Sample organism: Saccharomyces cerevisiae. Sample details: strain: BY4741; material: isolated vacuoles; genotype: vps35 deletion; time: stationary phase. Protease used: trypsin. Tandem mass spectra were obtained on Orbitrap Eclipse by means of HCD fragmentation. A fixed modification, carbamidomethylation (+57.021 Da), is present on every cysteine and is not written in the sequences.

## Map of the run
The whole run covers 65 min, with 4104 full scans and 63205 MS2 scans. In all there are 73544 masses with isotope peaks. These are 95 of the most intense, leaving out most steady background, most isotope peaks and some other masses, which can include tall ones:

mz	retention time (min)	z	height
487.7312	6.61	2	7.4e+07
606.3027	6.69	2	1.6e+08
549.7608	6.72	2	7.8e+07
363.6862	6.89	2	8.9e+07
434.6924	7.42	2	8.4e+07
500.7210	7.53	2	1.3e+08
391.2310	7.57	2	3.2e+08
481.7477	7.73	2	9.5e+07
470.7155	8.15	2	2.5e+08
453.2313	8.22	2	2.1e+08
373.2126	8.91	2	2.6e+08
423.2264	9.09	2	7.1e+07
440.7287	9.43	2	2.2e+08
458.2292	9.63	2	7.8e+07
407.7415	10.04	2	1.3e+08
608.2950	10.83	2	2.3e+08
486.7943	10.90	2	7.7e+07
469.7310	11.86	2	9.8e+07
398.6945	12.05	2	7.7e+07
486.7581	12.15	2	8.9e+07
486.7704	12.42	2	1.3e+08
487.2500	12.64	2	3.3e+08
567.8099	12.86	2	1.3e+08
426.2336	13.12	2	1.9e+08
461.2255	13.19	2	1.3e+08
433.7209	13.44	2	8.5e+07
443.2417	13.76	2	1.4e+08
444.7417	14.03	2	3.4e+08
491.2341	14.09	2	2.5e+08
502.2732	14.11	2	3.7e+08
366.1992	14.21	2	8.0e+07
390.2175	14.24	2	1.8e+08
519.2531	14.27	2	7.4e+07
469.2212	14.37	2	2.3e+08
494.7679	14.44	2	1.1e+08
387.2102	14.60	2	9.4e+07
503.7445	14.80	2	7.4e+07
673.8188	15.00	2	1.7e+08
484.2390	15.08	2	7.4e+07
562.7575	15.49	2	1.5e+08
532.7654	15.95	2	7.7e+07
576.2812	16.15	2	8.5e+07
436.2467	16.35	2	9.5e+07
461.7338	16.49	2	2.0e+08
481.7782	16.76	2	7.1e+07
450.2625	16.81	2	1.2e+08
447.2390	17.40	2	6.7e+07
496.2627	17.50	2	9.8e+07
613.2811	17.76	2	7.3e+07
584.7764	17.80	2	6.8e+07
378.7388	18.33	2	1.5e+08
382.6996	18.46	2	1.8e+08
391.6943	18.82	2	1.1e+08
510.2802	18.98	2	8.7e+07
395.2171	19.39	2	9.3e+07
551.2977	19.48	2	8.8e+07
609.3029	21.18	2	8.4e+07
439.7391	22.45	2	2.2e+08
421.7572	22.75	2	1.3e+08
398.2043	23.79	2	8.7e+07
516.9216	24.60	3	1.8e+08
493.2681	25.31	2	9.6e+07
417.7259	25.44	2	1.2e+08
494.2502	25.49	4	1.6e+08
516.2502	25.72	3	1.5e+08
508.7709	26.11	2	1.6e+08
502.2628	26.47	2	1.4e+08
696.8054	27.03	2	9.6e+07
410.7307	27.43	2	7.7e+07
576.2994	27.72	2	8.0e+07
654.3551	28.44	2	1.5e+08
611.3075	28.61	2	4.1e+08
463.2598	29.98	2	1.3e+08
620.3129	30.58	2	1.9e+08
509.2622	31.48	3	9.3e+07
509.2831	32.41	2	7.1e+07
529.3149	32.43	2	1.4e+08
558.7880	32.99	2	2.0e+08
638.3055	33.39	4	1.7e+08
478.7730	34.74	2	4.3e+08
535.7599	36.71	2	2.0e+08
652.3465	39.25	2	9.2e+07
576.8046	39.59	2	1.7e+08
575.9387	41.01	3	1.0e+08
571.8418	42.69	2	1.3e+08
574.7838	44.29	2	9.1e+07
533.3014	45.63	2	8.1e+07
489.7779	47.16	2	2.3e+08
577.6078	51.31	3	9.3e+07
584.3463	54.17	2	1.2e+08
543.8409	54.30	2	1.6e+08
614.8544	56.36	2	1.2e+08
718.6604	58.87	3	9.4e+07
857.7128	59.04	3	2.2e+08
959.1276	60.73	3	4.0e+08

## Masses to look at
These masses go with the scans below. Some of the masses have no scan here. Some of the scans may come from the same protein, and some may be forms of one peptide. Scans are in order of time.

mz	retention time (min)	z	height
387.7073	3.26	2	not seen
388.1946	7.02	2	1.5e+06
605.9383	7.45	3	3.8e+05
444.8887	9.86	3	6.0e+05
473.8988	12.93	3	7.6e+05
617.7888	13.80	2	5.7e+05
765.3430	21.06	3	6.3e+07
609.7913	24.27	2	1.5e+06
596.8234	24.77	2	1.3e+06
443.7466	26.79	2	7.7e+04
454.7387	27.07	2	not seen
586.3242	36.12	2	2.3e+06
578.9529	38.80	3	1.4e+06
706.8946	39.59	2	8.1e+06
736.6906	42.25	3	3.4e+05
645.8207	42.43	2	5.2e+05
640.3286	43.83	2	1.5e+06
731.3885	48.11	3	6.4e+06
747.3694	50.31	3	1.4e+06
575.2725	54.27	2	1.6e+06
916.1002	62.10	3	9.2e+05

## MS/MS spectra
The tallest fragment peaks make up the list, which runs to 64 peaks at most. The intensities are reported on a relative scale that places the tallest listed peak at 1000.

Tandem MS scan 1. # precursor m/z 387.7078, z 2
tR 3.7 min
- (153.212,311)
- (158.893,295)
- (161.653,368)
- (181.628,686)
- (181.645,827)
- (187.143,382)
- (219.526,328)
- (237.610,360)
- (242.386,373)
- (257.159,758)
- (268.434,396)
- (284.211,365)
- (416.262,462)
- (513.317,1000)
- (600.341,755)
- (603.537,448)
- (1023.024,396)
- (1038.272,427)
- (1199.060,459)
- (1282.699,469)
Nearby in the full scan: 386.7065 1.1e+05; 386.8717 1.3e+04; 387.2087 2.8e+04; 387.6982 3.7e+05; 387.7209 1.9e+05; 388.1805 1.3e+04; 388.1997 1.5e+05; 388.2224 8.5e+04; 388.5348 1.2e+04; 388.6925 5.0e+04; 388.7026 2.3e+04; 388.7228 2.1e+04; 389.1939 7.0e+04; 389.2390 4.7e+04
Proposed sequence: SSSPQLR [highly likely, 95%]
Explained peaks: {"416.262": "y(3)", "513.317": "y(4)", "257.159": "y(4)++", "600.341": "y(5)"}

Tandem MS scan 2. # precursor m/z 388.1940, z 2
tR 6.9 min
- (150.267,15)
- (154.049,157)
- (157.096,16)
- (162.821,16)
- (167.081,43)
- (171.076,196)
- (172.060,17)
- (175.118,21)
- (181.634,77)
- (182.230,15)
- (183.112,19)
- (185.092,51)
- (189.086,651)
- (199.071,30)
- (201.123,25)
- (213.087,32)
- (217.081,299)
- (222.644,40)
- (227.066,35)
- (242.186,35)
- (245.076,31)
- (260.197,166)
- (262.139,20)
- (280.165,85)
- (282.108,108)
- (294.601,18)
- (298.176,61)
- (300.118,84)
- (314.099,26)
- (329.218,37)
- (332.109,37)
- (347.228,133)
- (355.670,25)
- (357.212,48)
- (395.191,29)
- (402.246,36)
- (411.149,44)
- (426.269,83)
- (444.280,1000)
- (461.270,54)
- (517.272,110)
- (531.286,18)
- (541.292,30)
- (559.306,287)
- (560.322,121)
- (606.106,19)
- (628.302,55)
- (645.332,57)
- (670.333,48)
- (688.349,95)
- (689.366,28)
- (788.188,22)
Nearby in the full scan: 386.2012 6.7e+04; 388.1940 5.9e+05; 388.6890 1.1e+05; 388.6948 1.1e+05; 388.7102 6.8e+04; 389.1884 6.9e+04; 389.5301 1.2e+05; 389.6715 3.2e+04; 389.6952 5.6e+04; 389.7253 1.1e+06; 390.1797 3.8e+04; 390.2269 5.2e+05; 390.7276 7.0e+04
Proposed sequence: SEDPSLK [almost certain, 99%]
Explained peaks: {"260.197": "y(2)", "347.228": "y(3)", "444.280": "y(4)", "222.644": "y(4)++", "559.306": "y(5)", "688.349": "y(6)", "217.081": "b(2)", "332.109": "b(3)", "242.186": "y(2)-H2O", "329.218": "y(3)-H2O", "426.269": "y(4)-H2O", "541.292": "y(5)-H2O", "670.333": "y(6)-H2O", "199.071": "b(2)-H2O", "314.099": "b(3)-H2O", "411.149": "b(4)-H2O", "189.086": "a(2)", "157.096": "internal PS-CO", "167.081": "internal PS-H2O", "183.112": "internal SL-H2O", "185.092": "internal PS", "201.123": "internal SL", "213.087": "internal DP", "227.066": "internal ED-H2O", "245.076": "internal ED", "280.165": "internal PSL-H2O", "282.108": "internal DPS-H2O", "298.176": "internal PSL", "300.118": "internal DPS"}

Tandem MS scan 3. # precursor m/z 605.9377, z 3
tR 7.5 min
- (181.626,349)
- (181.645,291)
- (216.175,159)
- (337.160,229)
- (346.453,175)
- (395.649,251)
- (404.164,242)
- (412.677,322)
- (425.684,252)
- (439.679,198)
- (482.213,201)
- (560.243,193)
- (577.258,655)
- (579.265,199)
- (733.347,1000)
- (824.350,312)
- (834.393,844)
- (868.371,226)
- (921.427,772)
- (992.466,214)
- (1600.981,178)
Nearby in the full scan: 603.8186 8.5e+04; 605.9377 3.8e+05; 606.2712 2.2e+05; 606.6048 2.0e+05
Proposed sequence: MNHVNNNASTGVNDNSK [highly likely, 90%]
Explained peaks: {"577.258": "y(5)", "733.347": "y(7)", "834.393": "y(8)", "921.427": "y(9)", "992.466": "y(10)", "482.213": "b(4)", "824.350": "b(7)", "412.677": "b(7)++", "404.164": "b(7)-NH3++", "439.679": "b(8)-NH3++"}

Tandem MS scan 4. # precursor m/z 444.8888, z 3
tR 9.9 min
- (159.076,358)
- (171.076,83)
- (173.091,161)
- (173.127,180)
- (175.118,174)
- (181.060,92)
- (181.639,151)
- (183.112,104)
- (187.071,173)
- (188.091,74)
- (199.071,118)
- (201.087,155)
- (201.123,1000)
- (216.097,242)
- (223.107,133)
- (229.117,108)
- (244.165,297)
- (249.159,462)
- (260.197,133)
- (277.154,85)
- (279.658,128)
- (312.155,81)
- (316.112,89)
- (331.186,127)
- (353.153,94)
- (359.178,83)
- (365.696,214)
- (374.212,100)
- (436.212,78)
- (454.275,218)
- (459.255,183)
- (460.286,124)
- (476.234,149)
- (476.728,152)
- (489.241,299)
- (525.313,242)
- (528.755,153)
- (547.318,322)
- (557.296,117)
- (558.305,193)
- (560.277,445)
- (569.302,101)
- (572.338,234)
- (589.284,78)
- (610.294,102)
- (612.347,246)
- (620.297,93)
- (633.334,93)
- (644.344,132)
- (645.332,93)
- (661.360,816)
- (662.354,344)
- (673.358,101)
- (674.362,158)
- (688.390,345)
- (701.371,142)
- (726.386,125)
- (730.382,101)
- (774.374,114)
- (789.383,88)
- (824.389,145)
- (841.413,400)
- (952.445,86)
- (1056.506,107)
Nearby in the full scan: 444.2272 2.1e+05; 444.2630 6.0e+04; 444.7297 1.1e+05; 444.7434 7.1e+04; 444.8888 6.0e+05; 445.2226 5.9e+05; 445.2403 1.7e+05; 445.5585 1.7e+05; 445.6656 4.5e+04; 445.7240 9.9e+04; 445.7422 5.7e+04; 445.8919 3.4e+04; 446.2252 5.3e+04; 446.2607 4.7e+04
Proposed sequence: IYSQDNSAGHIK [almost certain, 99%]
Explained peaks: {"260.197": "y(2)", "454.275": "y(4)", "525.313": "y(5)", "612.347": "y(6)", "726.386": "y(7)", "841.413": "y(8)", "1056.506": "y(10)", "528.755": "y(10)++", "277.154": "b(2)", "824.389": "y(8)-NH3", "952.445": "y(9)-NH3", "476.234": "y(9)-H2O++", "476.728": "y(9)-NH3++", "249.159": "a(2)", "216.097": "internal SAG", "353.153": "internal SAGH"}

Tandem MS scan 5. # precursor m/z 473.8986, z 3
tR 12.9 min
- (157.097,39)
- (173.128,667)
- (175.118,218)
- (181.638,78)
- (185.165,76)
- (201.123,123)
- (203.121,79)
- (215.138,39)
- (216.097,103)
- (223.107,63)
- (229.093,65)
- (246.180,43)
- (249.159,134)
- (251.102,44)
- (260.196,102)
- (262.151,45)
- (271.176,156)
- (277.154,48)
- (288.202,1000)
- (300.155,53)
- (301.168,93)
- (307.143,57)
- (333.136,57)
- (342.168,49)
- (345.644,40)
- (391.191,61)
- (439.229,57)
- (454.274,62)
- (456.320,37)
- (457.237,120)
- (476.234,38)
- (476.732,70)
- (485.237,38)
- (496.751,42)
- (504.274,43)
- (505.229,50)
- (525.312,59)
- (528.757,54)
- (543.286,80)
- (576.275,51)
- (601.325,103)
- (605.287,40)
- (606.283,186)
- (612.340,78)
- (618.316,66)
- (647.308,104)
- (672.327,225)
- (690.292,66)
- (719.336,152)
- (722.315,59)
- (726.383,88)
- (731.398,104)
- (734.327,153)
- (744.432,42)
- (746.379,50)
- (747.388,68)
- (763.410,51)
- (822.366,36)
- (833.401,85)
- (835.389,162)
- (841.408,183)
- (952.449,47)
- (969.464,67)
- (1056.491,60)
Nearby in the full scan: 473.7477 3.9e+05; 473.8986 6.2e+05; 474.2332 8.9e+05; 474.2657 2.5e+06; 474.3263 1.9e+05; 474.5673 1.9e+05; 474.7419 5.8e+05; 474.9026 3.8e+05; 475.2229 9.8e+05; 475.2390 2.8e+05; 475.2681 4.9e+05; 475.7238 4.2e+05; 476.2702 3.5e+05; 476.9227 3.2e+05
Compared with scan 4, the neutral mass is about 87.03 Da heavier. Recurring here: scan 4's y(2), y(4), y(5), y(6), y(7), y(8), y(10) and y(10)++.
Proposed sequence: SIYSQDNSAGHIK [almost certain, 99%]
Explained peaks: {"260.196": "y(2)", "454.274": "y(4)", "525.312": "y(5)", "612.340": "y(6)", "726.383": "y(7)", "841.408": "y(8)", "969.464": "y(9)", "485.237": "y(9)++", "1056.491": "y(10)", "528.757": "y(10)++", "201.123": "b(2)", "952.449": "y(9)-NH3", "476.234": "y(9)-H2O++", "476.732": "y(9)-NH3++", "173.128": "a(2)", "216.097": "internal SAG"}

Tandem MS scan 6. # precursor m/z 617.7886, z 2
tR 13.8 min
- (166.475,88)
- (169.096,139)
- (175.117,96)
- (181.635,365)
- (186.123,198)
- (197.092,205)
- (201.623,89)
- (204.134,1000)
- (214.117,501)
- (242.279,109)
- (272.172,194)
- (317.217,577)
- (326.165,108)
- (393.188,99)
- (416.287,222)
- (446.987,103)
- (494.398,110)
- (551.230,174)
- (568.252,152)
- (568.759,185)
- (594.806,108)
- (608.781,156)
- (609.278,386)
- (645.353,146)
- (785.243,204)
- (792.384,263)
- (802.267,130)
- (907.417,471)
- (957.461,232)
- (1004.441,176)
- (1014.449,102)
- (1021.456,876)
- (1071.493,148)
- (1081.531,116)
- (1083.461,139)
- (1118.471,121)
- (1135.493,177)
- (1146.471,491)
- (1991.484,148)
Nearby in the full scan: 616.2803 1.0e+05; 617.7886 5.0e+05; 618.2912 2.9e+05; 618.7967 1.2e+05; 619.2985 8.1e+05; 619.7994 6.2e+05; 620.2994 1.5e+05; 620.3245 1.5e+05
Proposed sequence: VNNDM[Oxidation]NDVLGK [almost certain, 99%]
Explained peaks: {"204.134": "y(2)", "317.217": "y(3)", "416.287": "y(4)", "645.353": "y(6)", "792.384": "y(7)", "907.417": "y(8)", "1021.456": "y(9)", "1135.493": "y(10)", "568.252": "y(10)++", "214.117": "b(2)", "957.461": "y(9)-CH4SO", "1004.441": "y(9)-NH3", "1118.471": "y(10)-NH3", "197.092": "b(2)-NH3", "802.267": "b(7)-NH3", "186.123": "a(2)", "608.781": "prec-H2O++", "609.278": "prec-NH3++"}

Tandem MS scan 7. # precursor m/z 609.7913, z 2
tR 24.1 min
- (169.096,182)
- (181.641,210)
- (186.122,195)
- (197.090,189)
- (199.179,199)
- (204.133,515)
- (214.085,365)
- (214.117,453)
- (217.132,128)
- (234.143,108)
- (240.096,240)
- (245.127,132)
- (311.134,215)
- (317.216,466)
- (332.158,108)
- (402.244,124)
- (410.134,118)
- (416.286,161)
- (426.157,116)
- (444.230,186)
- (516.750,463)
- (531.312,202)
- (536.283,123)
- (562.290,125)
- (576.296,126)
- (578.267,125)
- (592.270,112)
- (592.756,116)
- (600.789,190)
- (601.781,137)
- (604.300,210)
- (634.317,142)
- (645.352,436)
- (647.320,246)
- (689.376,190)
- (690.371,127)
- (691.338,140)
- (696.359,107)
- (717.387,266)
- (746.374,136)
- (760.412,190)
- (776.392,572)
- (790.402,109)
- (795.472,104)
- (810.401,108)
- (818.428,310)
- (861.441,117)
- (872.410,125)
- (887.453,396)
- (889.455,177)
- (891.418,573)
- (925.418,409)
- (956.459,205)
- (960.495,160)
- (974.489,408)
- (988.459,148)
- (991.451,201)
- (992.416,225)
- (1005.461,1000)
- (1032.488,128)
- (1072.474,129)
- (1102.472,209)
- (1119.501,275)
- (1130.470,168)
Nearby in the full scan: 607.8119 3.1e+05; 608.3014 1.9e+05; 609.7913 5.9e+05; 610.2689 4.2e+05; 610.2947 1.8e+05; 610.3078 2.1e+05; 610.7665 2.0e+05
Relative to scan 6, the neutral mass is about 15.99 Da lighter. Shared peaks include scan 6's b(2), y(2), y(3), y(4) and y(6). Shifted by that mass: that scan's y(7) to 776.392, y(8) to 891.418, y(9) to 1005.461, y(10) to 1119.501.
Proposed sequence: VNNDMNDVLGK [almost certain, 99%]
Explained peaks: {"204.133": "y(2)", "317.216": "y(3)", "416.286": "y(4)", "531.312": "y(5)", "645.352": "y(6)", "776.392": "y(7)", "891.418": "y(8)", "1005.461": "y(9)", "1119.501": "y(10)", "214.117": "b(2)", "1072.474": "b(10)", "1102.472": "y(10)-NH3", "197.090": "b(2)-NH3", "311.134": "b(3)-NH3", "426.157": "b(4)-NH3", "186.122": "a(2)", "600.789": "prec-H2O++"}
Probably mixed in: FPSPVETQSAR (2+, m/z 609.81): b(2) 245.127, b(3) 332.158, y(5) 562.290, y(7) 790.402, y(8) 887.453, y(9) 974.489

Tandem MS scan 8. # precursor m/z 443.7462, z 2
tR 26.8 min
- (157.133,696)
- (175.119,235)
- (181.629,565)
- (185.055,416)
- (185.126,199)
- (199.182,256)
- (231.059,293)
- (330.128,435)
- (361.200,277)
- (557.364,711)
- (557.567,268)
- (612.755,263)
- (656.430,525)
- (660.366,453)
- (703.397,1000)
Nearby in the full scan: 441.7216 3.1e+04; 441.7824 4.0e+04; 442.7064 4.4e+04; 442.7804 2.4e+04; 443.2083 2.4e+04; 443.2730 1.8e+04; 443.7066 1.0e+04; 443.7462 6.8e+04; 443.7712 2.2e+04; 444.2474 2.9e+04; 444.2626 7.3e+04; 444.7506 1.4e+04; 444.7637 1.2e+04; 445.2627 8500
Proposed sequence: DDVLPTVK [about even, 45%]
Explained peaks: {"557.364": "y(5)", "656.430": "y(6)", "231.059": "b(2)", "330.128": "b(3)"}

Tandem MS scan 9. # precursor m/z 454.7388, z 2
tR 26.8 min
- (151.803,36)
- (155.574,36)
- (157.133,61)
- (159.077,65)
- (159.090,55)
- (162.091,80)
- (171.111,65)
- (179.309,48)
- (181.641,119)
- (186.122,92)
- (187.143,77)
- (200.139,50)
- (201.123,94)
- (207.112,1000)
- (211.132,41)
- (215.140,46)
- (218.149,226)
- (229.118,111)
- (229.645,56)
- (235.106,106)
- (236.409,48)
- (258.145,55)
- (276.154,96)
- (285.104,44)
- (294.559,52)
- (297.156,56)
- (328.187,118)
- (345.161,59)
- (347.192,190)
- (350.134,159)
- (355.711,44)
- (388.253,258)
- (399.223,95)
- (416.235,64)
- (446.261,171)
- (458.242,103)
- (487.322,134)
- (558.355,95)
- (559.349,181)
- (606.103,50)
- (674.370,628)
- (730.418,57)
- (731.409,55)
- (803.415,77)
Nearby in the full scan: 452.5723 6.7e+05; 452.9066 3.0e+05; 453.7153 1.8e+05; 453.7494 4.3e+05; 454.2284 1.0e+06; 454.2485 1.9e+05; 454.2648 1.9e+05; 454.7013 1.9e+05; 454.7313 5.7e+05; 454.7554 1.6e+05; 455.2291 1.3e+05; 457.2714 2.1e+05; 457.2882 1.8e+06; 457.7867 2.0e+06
Proposed sequence: SFDIVAEK [almost certain, 99%]
Explained peaks: {"276.154": "y(2)", "347.192": "y(3)", "446.261": "y(4)", "559.349": "y(5)", "674.370": "y(6)", "235.106": "b(2)", "350.134": "b(3)", "258.145": "y(2)-H2O", "207.112": "a(2)", "171.111": "internal VA", "201.123": "internal DI-CO", "229.118": "internal DI", "328.187": "internal DIV", "399.223": "internal DIVA"}

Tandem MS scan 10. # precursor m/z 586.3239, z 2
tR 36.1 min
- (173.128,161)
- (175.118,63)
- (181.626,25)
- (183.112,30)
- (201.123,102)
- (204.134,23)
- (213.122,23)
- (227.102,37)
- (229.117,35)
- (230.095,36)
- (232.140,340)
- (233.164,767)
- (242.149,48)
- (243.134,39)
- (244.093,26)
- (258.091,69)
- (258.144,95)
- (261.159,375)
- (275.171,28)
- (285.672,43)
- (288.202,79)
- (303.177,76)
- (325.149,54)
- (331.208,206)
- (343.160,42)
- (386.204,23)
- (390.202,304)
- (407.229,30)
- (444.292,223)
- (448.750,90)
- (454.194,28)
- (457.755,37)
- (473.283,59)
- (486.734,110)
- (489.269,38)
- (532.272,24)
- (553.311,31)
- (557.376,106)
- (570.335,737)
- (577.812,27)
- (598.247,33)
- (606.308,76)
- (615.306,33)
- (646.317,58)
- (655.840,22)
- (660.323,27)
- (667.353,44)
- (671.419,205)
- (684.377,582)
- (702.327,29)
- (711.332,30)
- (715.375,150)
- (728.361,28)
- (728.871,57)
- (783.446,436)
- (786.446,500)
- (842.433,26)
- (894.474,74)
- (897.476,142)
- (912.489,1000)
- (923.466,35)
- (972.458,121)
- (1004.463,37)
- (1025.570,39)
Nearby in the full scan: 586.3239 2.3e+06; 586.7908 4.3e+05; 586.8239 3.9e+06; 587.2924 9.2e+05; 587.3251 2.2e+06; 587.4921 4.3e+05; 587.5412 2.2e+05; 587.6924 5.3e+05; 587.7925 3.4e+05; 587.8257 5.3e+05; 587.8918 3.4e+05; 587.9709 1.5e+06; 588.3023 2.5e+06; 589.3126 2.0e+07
Proposed sequence: SGLQDNLLVGR [almost certain, 99%]
Explained peaks: {"175.118": "y(1)", "232.140": "y(2)", "331.208": "y(3)", "444.292": "y(4)", "557.376": "y(5)", "671.419": "y(6)", "786.446": "y(7)", "457.755": "y(8)++", "258.144": "b(3)", "386.204": "b(4)", "728.361": "b(7)", "897.476": "y(8)-NH3", "448.750": "y(8)-H2O++", "598.247": "b(6)-NH3", "711.332": "b(7)-NH3", "577.812": "prec-NH3++", "343.160": "internal DNL"}

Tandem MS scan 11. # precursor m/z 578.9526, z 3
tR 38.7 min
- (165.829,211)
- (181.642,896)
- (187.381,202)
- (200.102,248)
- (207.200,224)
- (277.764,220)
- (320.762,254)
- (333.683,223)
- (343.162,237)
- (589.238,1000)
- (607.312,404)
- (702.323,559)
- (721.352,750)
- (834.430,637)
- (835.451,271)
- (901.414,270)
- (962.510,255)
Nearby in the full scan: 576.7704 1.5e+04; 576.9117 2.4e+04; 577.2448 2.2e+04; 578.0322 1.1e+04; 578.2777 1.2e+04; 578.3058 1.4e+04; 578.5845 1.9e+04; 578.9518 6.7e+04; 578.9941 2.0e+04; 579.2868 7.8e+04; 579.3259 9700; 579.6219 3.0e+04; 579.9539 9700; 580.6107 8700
Proposed sequence: SHSNYLAQINIDMTK [highly likely, 90%]
Explained peaks: {"607.312": "y(5)", "721.352": "y(6)", "834.430": "y(7)", "962.510": "y(8)", "589.238": "b(5)", "702.323": "b(6)", "901.414": "b(8)", "200.102": "internal AQ", "343.162": "internal NID"}

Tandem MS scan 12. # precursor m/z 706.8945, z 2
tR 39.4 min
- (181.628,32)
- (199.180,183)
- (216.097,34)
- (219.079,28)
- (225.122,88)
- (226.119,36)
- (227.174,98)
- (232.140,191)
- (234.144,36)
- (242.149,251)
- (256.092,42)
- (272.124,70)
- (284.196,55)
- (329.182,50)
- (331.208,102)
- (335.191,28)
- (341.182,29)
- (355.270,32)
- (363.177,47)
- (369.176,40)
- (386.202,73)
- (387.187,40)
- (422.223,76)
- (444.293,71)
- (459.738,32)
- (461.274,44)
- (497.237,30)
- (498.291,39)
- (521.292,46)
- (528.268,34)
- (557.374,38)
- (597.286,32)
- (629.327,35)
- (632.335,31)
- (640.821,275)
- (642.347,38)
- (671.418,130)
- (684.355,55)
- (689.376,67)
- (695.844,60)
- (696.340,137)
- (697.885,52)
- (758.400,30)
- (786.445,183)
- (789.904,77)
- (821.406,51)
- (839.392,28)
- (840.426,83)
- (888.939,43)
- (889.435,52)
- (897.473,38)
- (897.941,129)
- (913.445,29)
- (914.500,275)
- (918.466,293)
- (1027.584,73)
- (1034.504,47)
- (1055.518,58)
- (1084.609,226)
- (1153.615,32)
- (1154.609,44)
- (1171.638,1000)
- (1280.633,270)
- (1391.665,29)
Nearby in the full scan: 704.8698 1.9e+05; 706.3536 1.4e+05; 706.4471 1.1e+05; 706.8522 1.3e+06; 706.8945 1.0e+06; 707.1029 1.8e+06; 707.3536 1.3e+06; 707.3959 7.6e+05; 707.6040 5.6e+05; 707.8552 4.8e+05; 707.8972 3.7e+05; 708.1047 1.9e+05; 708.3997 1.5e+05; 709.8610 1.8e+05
Against scan 10, the neutral mass is about 241.14 Da heavier. Shared peaks include scan 10's y(2), y(3), y(4), y(5), y(6) and y(7).
Proposed sequence: IQSGLQDNLLVGR [almost certain, 99%]
Explained peaks: {"232.140": "y(2)", "331.208": "y(3)", "444.293": "y(4)", "557.374": "y(5)", "671.418": "y(6)", "786.445": "y(7)", "914.500": "y(8)", "1027.584": "y(9)", "1084.609": "y(10)", "1171.638": "y(11)", "242.149": "b(2)", "329.182": "b(3)", "386.202": "b(4)", "897.473": "y(8)-NH3", "1154.609": "y(11)-NH3", "225.122": "b(2)-NH3", "369.176": "b(4)-NH3", "839.392": "b(8)-NH3", "697.885": "prec-H2O++", "216.097": "internal QS"}
Probably mixed in: LLGVDMQSSVDTGLQPQHPHYVSTSK (4+, m/z 706.85): b(2) 227.174, y(2) 234.144, b(3) 284.196, y(3) 335.191, y(4) 422.223, b(5) 498.291, y(5) 521.292, b(6) 629.327, y(6) 684.355, y(8) 918.466, y(9) 1055.518, y(11) 1280.633

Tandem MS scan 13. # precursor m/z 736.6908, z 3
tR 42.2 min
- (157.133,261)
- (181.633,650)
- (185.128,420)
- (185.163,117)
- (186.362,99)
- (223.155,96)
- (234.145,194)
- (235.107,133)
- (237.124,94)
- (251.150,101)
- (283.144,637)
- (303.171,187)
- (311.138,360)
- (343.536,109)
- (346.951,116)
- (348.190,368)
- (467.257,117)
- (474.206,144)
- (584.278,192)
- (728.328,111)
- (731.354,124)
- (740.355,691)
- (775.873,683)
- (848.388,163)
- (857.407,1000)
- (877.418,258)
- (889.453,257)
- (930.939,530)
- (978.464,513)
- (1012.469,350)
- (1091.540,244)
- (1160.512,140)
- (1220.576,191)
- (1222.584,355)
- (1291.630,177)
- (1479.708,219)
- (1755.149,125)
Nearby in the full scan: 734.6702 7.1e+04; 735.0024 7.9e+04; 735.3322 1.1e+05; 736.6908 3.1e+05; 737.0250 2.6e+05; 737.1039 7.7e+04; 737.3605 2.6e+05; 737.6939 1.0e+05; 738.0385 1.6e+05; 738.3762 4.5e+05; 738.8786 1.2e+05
Proposed sequence: LAYFYASTAELTHTNYQSK [almost certain, 99%]
Explained peaks: {"234.145": "y(2)", "740.355": "y(6)", "877.418": "y(7)", "978.464": "y(8)", "1091.540": "y(9)", "1220.576": "y(10)", "1291.630": "y(11)", "1479.708": "y(13)", "775.873": "y(14)++", "857.407": "y(15)++", "930.939": "y(16)++", "1012.469": "y(17)++", "185.128": "b(2)", "348.190": "b(3)", "731.354": "y(13)-H2O++", "848.388": "y(15)-H2O++", "157.133": "a(2)", "235.107": "internal AY", "283.144": "internal YF-CO", "311.138": "internal YF"}

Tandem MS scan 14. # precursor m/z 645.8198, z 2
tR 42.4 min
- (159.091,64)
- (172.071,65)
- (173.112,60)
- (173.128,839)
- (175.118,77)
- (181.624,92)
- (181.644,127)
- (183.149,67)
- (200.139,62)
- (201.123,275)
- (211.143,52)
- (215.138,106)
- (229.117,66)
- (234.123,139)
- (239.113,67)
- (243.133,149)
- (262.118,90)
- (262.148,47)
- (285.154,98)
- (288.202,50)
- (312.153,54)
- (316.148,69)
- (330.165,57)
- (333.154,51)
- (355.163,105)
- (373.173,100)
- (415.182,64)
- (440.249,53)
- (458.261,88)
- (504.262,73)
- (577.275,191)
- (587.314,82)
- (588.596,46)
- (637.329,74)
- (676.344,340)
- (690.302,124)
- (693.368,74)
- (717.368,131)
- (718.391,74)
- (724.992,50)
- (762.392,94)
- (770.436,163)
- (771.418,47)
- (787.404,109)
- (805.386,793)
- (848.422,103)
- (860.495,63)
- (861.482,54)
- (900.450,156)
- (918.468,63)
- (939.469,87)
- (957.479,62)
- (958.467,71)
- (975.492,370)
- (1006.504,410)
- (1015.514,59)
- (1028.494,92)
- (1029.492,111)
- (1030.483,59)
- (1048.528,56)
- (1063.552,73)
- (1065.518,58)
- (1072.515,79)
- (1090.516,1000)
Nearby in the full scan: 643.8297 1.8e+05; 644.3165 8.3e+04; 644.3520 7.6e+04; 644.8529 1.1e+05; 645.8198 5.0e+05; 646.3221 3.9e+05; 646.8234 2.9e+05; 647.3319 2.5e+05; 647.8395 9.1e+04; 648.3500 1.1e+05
Proposed sequence: SIDGIEVCLER [almost certain, 99%]
Explained peaks: {"175.118": "y(1)", "577.275": "y(4)", "676.344": "y(5)", "805.386": "y(6)", "918.468": "y(7)", "975.492": "y(8)", "1090.516": "y(9)", "201.123": "b(2)", "316.148": "b(3)", "373.173": "b(4)", "330.165": "y(5)-NH3++", "900.450": "y(7)-H2O", "957.479": "y(8)-H2O", "958.467": "y(8)-NH3", "1072.515": "y(9)-H2O", "355.163": "b(4)-H2O", "173.128": "a(2)", "215.138": "internal IE-CO", "229.117": "internal ID", "243.133": "internal IE", "415.182": "internal DGIE"}

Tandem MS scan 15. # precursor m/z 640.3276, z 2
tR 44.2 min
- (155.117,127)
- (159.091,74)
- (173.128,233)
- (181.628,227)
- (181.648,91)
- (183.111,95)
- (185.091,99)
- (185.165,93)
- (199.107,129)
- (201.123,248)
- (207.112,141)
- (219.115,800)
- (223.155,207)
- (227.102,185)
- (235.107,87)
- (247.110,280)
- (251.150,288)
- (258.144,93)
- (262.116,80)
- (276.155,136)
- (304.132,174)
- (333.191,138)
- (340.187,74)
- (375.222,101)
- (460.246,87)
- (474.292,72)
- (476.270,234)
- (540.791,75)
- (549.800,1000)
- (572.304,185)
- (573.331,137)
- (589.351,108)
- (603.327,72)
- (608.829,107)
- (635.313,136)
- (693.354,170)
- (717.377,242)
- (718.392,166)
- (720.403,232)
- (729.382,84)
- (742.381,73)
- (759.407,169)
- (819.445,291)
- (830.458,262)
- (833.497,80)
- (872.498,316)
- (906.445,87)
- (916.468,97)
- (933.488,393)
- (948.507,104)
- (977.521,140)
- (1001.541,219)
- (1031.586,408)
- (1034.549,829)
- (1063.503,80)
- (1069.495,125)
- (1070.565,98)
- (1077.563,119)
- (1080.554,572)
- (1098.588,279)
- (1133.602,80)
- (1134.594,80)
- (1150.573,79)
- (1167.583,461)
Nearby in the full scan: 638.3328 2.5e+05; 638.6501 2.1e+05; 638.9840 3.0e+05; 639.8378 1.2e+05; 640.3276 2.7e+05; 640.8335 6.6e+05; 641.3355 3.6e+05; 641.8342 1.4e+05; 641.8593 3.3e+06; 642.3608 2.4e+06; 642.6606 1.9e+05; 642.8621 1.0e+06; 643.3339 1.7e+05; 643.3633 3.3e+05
Proposed sequence: TTEDIFLGEVR [highly likely, 90%]
Explained peaks: {"460.246": "y(4)", "573.331": "y(5)", "720.403": "y(6)", "833.497": "y(7)", "948.507": "y(8)", "1077.563": "y(9)", "185.091": "b(2)-H2O"}

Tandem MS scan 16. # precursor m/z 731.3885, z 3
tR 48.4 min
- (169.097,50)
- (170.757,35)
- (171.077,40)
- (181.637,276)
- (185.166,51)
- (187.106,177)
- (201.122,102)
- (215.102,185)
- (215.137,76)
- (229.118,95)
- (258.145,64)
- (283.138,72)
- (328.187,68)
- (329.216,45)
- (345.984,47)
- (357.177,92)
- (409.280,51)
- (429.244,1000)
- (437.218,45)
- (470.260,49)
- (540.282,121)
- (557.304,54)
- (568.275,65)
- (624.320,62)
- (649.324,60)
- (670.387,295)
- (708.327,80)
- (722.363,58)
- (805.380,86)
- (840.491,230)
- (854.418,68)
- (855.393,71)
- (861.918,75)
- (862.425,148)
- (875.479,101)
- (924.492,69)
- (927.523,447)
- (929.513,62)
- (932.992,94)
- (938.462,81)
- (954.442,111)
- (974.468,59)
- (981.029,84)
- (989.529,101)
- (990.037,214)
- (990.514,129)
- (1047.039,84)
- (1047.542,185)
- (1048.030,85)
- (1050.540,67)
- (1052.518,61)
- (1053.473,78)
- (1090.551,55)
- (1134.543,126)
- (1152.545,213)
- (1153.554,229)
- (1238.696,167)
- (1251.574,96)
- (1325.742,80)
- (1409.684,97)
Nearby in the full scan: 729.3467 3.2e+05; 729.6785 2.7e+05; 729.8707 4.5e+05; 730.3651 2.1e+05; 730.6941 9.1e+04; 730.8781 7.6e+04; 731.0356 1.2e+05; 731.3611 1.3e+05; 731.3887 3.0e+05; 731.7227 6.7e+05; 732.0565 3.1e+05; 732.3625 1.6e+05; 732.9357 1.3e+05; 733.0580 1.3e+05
Proposed sequence: VDLDSTVHSPTISGLLQPGQK [almost certain, 99%]
Explained peaks: {"429.244": "y(4)", "557.304": "y(5)", "670.387": "y(6)", "840.491": "y(8)", "927.523": "y(9)", "1238.696": "y(12)", "1325.742": "y(13)", "875.479": "y(17)++", "932.992": "y(18)++", "989.529": "y(19)++", "1047.039": "y(20)++", "215.102": "b(2)", "328.187": "b(3)", "954.442": "b(9)", "1152.545": "b(11)", "1409.684": "b(14)", "258.145": "y(2)-NH3", "540.282": "y(5)-NH3", "924.492": "y(18)-NH3++", "981.029": "y(19)-NH3++", "1134.543": "b(11)-H2O", "624.320": "b(12)-H2O++", "187.106": "a(2)", "201.122": "internal TV", "215.137": "internal TI", "229.118": "internal DL", "283.138": "internal QPG", "990.037": "y(19)++ M+1", "1047.542": "y(20)++ M+1", "1153.554": "b(11) M+1"}

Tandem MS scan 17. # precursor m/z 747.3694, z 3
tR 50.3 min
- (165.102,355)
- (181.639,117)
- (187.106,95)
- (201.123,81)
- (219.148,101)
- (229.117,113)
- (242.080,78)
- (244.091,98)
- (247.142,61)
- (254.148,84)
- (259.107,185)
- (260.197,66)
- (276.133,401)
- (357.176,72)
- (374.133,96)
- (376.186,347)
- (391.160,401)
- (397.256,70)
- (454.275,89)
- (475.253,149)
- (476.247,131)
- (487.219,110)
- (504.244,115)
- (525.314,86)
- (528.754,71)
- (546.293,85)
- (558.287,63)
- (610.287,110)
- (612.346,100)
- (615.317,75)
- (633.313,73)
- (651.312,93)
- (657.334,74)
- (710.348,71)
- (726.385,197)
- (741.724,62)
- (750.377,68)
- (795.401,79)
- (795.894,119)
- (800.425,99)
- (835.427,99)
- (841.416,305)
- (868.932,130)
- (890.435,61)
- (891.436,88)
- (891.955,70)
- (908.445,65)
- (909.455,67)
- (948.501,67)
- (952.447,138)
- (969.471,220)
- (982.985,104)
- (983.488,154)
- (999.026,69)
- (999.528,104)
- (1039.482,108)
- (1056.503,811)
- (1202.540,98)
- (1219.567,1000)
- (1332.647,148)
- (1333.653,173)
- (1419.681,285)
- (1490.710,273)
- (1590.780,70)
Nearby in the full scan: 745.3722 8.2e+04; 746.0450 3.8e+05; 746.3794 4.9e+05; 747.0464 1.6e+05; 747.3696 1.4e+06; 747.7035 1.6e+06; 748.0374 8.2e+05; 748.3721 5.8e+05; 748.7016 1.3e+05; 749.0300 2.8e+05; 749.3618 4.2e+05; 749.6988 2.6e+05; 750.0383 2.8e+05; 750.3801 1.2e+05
Against scan 5, this peptide measures about 820.41 Da heavier. Recurring here: scan 5's y(4), y(5), y(6), y(7), y(8), y(9), y(10) and y(10)++.
Proposed sequence: FQDLFVASIYSQDNSAGHIK [almost certain, 99%]
Explained peaks: {"260.197": "y(2)", "397.256": "y(3)", "454.275": "y(4)", "525.314": "y(5)", "612.346": "y(6)", "726.385": "y(7)", "841.416": "y(8)", "969.471": "y(9)", "1056.503": "y(10)", "528.754": "y(10)++", "1219.567": "y(11)", "610.287": "y(11)++", "1332.647": "y(12)", "1419.681": "y(13)", "710.348": "y(13)++", "1490.710": "y(14)", "795.401": "y(15)++", "868.932": "y(16)++", "982.985": "y(18)++", "276.133": "b(2)", "391.160": "b(3)", "504.244": "b(4)", "651.312": "b(5)", "750.377": "b(6)", "908.445": "b(8)", "952.447": "y(9)-NH3", "1039.482": "y(10)-NH3", "1202.540": "y(11)-NH3", "259.107": "b(2)-NH3", "374.133": "b(3)-NH3", "487.219": "b(4)-NH3", "890.435": "b(8)-H2O", "476.247": "a(4)", "201.123": "internal SI", "219.148": "internal FV-CO", "229.117": "internal DL", "244.091": "internal QD", "247.142": "internal FV", "357.176": "internal QDL", "376.186": "internal DLF", "475.253": "internal DLFV", "909.455": "b(8) M+1", "983.488": "y(18)++ M+1", "1333.653": "y(12) M+1"}

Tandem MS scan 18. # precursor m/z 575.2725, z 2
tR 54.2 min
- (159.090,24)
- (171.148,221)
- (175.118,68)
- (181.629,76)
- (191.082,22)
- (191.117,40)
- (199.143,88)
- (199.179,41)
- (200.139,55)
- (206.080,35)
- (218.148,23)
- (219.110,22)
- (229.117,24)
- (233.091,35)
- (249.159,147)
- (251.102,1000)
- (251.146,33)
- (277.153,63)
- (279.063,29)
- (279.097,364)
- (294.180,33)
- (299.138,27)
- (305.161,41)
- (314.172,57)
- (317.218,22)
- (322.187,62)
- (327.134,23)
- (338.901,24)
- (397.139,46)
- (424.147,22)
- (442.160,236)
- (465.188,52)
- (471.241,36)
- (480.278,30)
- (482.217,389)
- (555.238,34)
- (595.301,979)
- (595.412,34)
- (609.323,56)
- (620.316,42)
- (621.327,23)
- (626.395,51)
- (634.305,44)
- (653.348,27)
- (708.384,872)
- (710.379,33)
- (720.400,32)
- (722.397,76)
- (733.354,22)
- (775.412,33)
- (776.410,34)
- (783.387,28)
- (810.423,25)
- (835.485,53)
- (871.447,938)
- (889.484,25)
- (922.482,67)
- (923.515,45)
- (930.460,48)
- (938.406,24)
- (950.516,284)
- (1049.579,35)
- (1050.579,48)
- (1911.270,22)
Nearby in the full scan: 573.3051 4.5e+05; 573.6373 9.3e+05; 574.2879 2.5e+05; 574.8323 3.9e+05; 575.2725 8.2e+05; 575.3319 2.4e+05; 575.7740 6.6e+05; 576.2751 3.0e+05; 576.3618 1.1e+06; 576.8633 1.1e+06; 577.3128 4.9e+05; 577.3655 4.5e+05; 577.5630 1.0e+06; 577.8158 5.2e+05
Proposed sequence: DYYLICFR [almost certain, 99%]
Explained peaks: {"175.118": "y(1)", "322.187": "y(2)", "482.217": "y(3)", "595.301": "y(4)", "708.384": "y(5)", "871.447": "y(6)", "279.097": "b(2)", "442.160": "b(3)", "555.238": "b(4)", "305.161": "y(2)-NH3", "465.188": "y(3)-NH3", "424.147": "b(3)-H2O", "251.102": "a(2)", "249.159": "internal YL-CO", "277.153": "internal YL", "299.138": "internal YY-CO", "327.134": "internal YY"}

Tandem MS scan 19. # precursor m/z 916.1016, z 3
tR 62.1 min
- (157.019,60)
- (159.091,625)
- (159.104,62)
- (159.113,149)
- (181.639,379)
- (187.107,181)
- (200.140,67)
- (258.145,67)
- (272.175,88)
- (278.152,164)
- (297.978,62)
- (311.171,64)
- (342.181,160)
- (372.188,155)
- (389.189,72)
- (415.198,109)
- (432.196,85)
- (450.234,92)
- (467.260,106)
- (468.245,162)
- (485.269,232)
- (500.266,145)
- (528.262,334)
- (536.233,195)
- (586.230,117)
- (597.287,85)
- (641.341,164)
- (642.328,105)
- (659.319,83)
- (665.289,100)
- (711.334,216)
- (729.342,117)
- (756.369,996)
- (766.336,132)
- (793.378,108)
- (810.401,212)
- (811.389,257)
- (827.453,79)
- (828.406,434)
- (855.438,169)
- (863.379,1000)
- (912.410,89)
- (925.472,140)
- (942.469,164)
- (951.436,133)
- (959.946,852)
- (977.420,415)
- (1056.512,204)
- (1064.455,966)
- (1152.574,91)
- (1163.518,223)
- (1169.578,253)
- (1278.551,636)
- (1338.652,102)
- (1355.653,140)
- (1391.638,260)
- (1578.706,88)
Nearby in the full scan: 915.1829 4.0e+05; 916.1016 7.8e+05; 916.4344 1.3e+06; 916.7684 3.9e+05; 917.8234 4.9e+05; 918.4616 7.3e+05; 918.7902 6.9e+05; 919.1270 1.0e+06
Proposed sequence: SVANIEDVPPFWLDVSNPTEEEMK [almost certain, 99%]
Explained peaks: {"278.152": "y(2)", "536.233": "y(4)", "665.289": "y(5)", "766.336": "y(6)", "863.379": "y(7)", "432.196": "y(7)++", "977.420": "y(8)", "1064.455": "y(9)", "1163.518": "y(10)", "1278.551": "y(11)", "1391.638": "y(12)", "959.946": "y(16)++", "187.107": "b(2)", "258.145": "b(3)", "372.188": "b(4)", "485.269": "b(5)", "729.342": "b(7)", "828.406": "b(8)", "925.472": "b(9)", "1169.578": "b(11)", "1355.653": "b(12)", "389.189": "y(3)-H2O", "951.436": "y(16)-NH3++", "467.260": "b(5)-H2O", "468.245": "b(5)-NH3", "597.287": "b(6)-NH3", "711.334": "b(7)-H2O", "810.401": "b(8)-H2O", "811.389": "b(8)-NH3", "1152.574": "b(11)-NH3", "1338.652": "b(12)-NH3", "159.113": "a(2)", "342.181": "internal PPF", "415.198": "internal WLD", "528.262": "internal PPFW", "586.230": "internal PTEEE", "641.341": "internal PPFWL", "659.319": "internal PFWLD", "756.369": "internal PPFWLD", "159.091": "imm(W)"}

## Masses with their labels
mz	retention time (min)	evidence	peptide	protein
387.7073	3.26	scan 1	SSSPQLR	MNR2
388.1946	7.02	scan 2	SEDPSLK	MNR2
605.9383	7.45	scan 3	MNHVNNNASTGVNDNSK	MNR2
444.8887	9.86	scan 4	IYSQDNSAGHIK	MNR2
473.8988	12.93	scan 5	SIYSQDNSAGHIK	MNR2
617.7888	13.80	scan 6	VNNDM[Oxidation]NDVLGK	MNR2
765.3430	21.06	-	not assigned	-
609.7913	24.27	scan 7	VNNDMNDVLGK	MNR2
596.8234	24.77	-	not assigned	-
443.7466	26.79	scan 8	DDVLPTVK (only a guess)	BRE5, if the peptide is right
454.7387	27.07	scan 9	SFDIVAEK	MNR2
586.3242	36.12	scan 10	SGLQDNLLVGR	MNR2
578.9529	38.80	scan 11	SHSNYLAQINIDMTK	MNR2
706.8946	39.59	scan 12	IQSGLQDNLLVGR	MNR2
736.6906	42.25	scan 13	LAYFYASTAELTHTNYQSK	BRE5
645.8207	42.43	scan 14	SIDGIEVCLER	BRE5
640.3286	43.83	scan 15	TTEDIFLGEVR	MNR2
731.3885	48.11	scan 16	VDLDSTVHSPTISGLLQPGQK	MNR2
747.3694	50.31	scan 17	FQDLFVASIYSQDNSAGHIK	MNR2
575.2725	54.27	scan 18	DYYLICFR	MNR2
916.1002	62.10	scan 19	SVANIEDVPPFWLDVSNPTEEEMK	MNR2

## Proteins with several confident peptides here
- Scans 1, 2, 3, 4, 5, 6, 7, 9, 10, 11, 12, 15, 16, 17, 18 and 19: 15 peptides of Manganese resistance protein MNR2 (MNR2, P35724). These scans cover residues 19-25, 89-95, 196-212, 381-393, 416-456, 489-512, 524-534, 542-557 and 885-910 of its 969 residues.
- Scans 13 and 14: 2 peptides of UBP3-associated protein BRE5 (BRE5, P53741). These scans cover residues 27-45 and 474-484 of its 515 residues. Scan 8 may belong here too.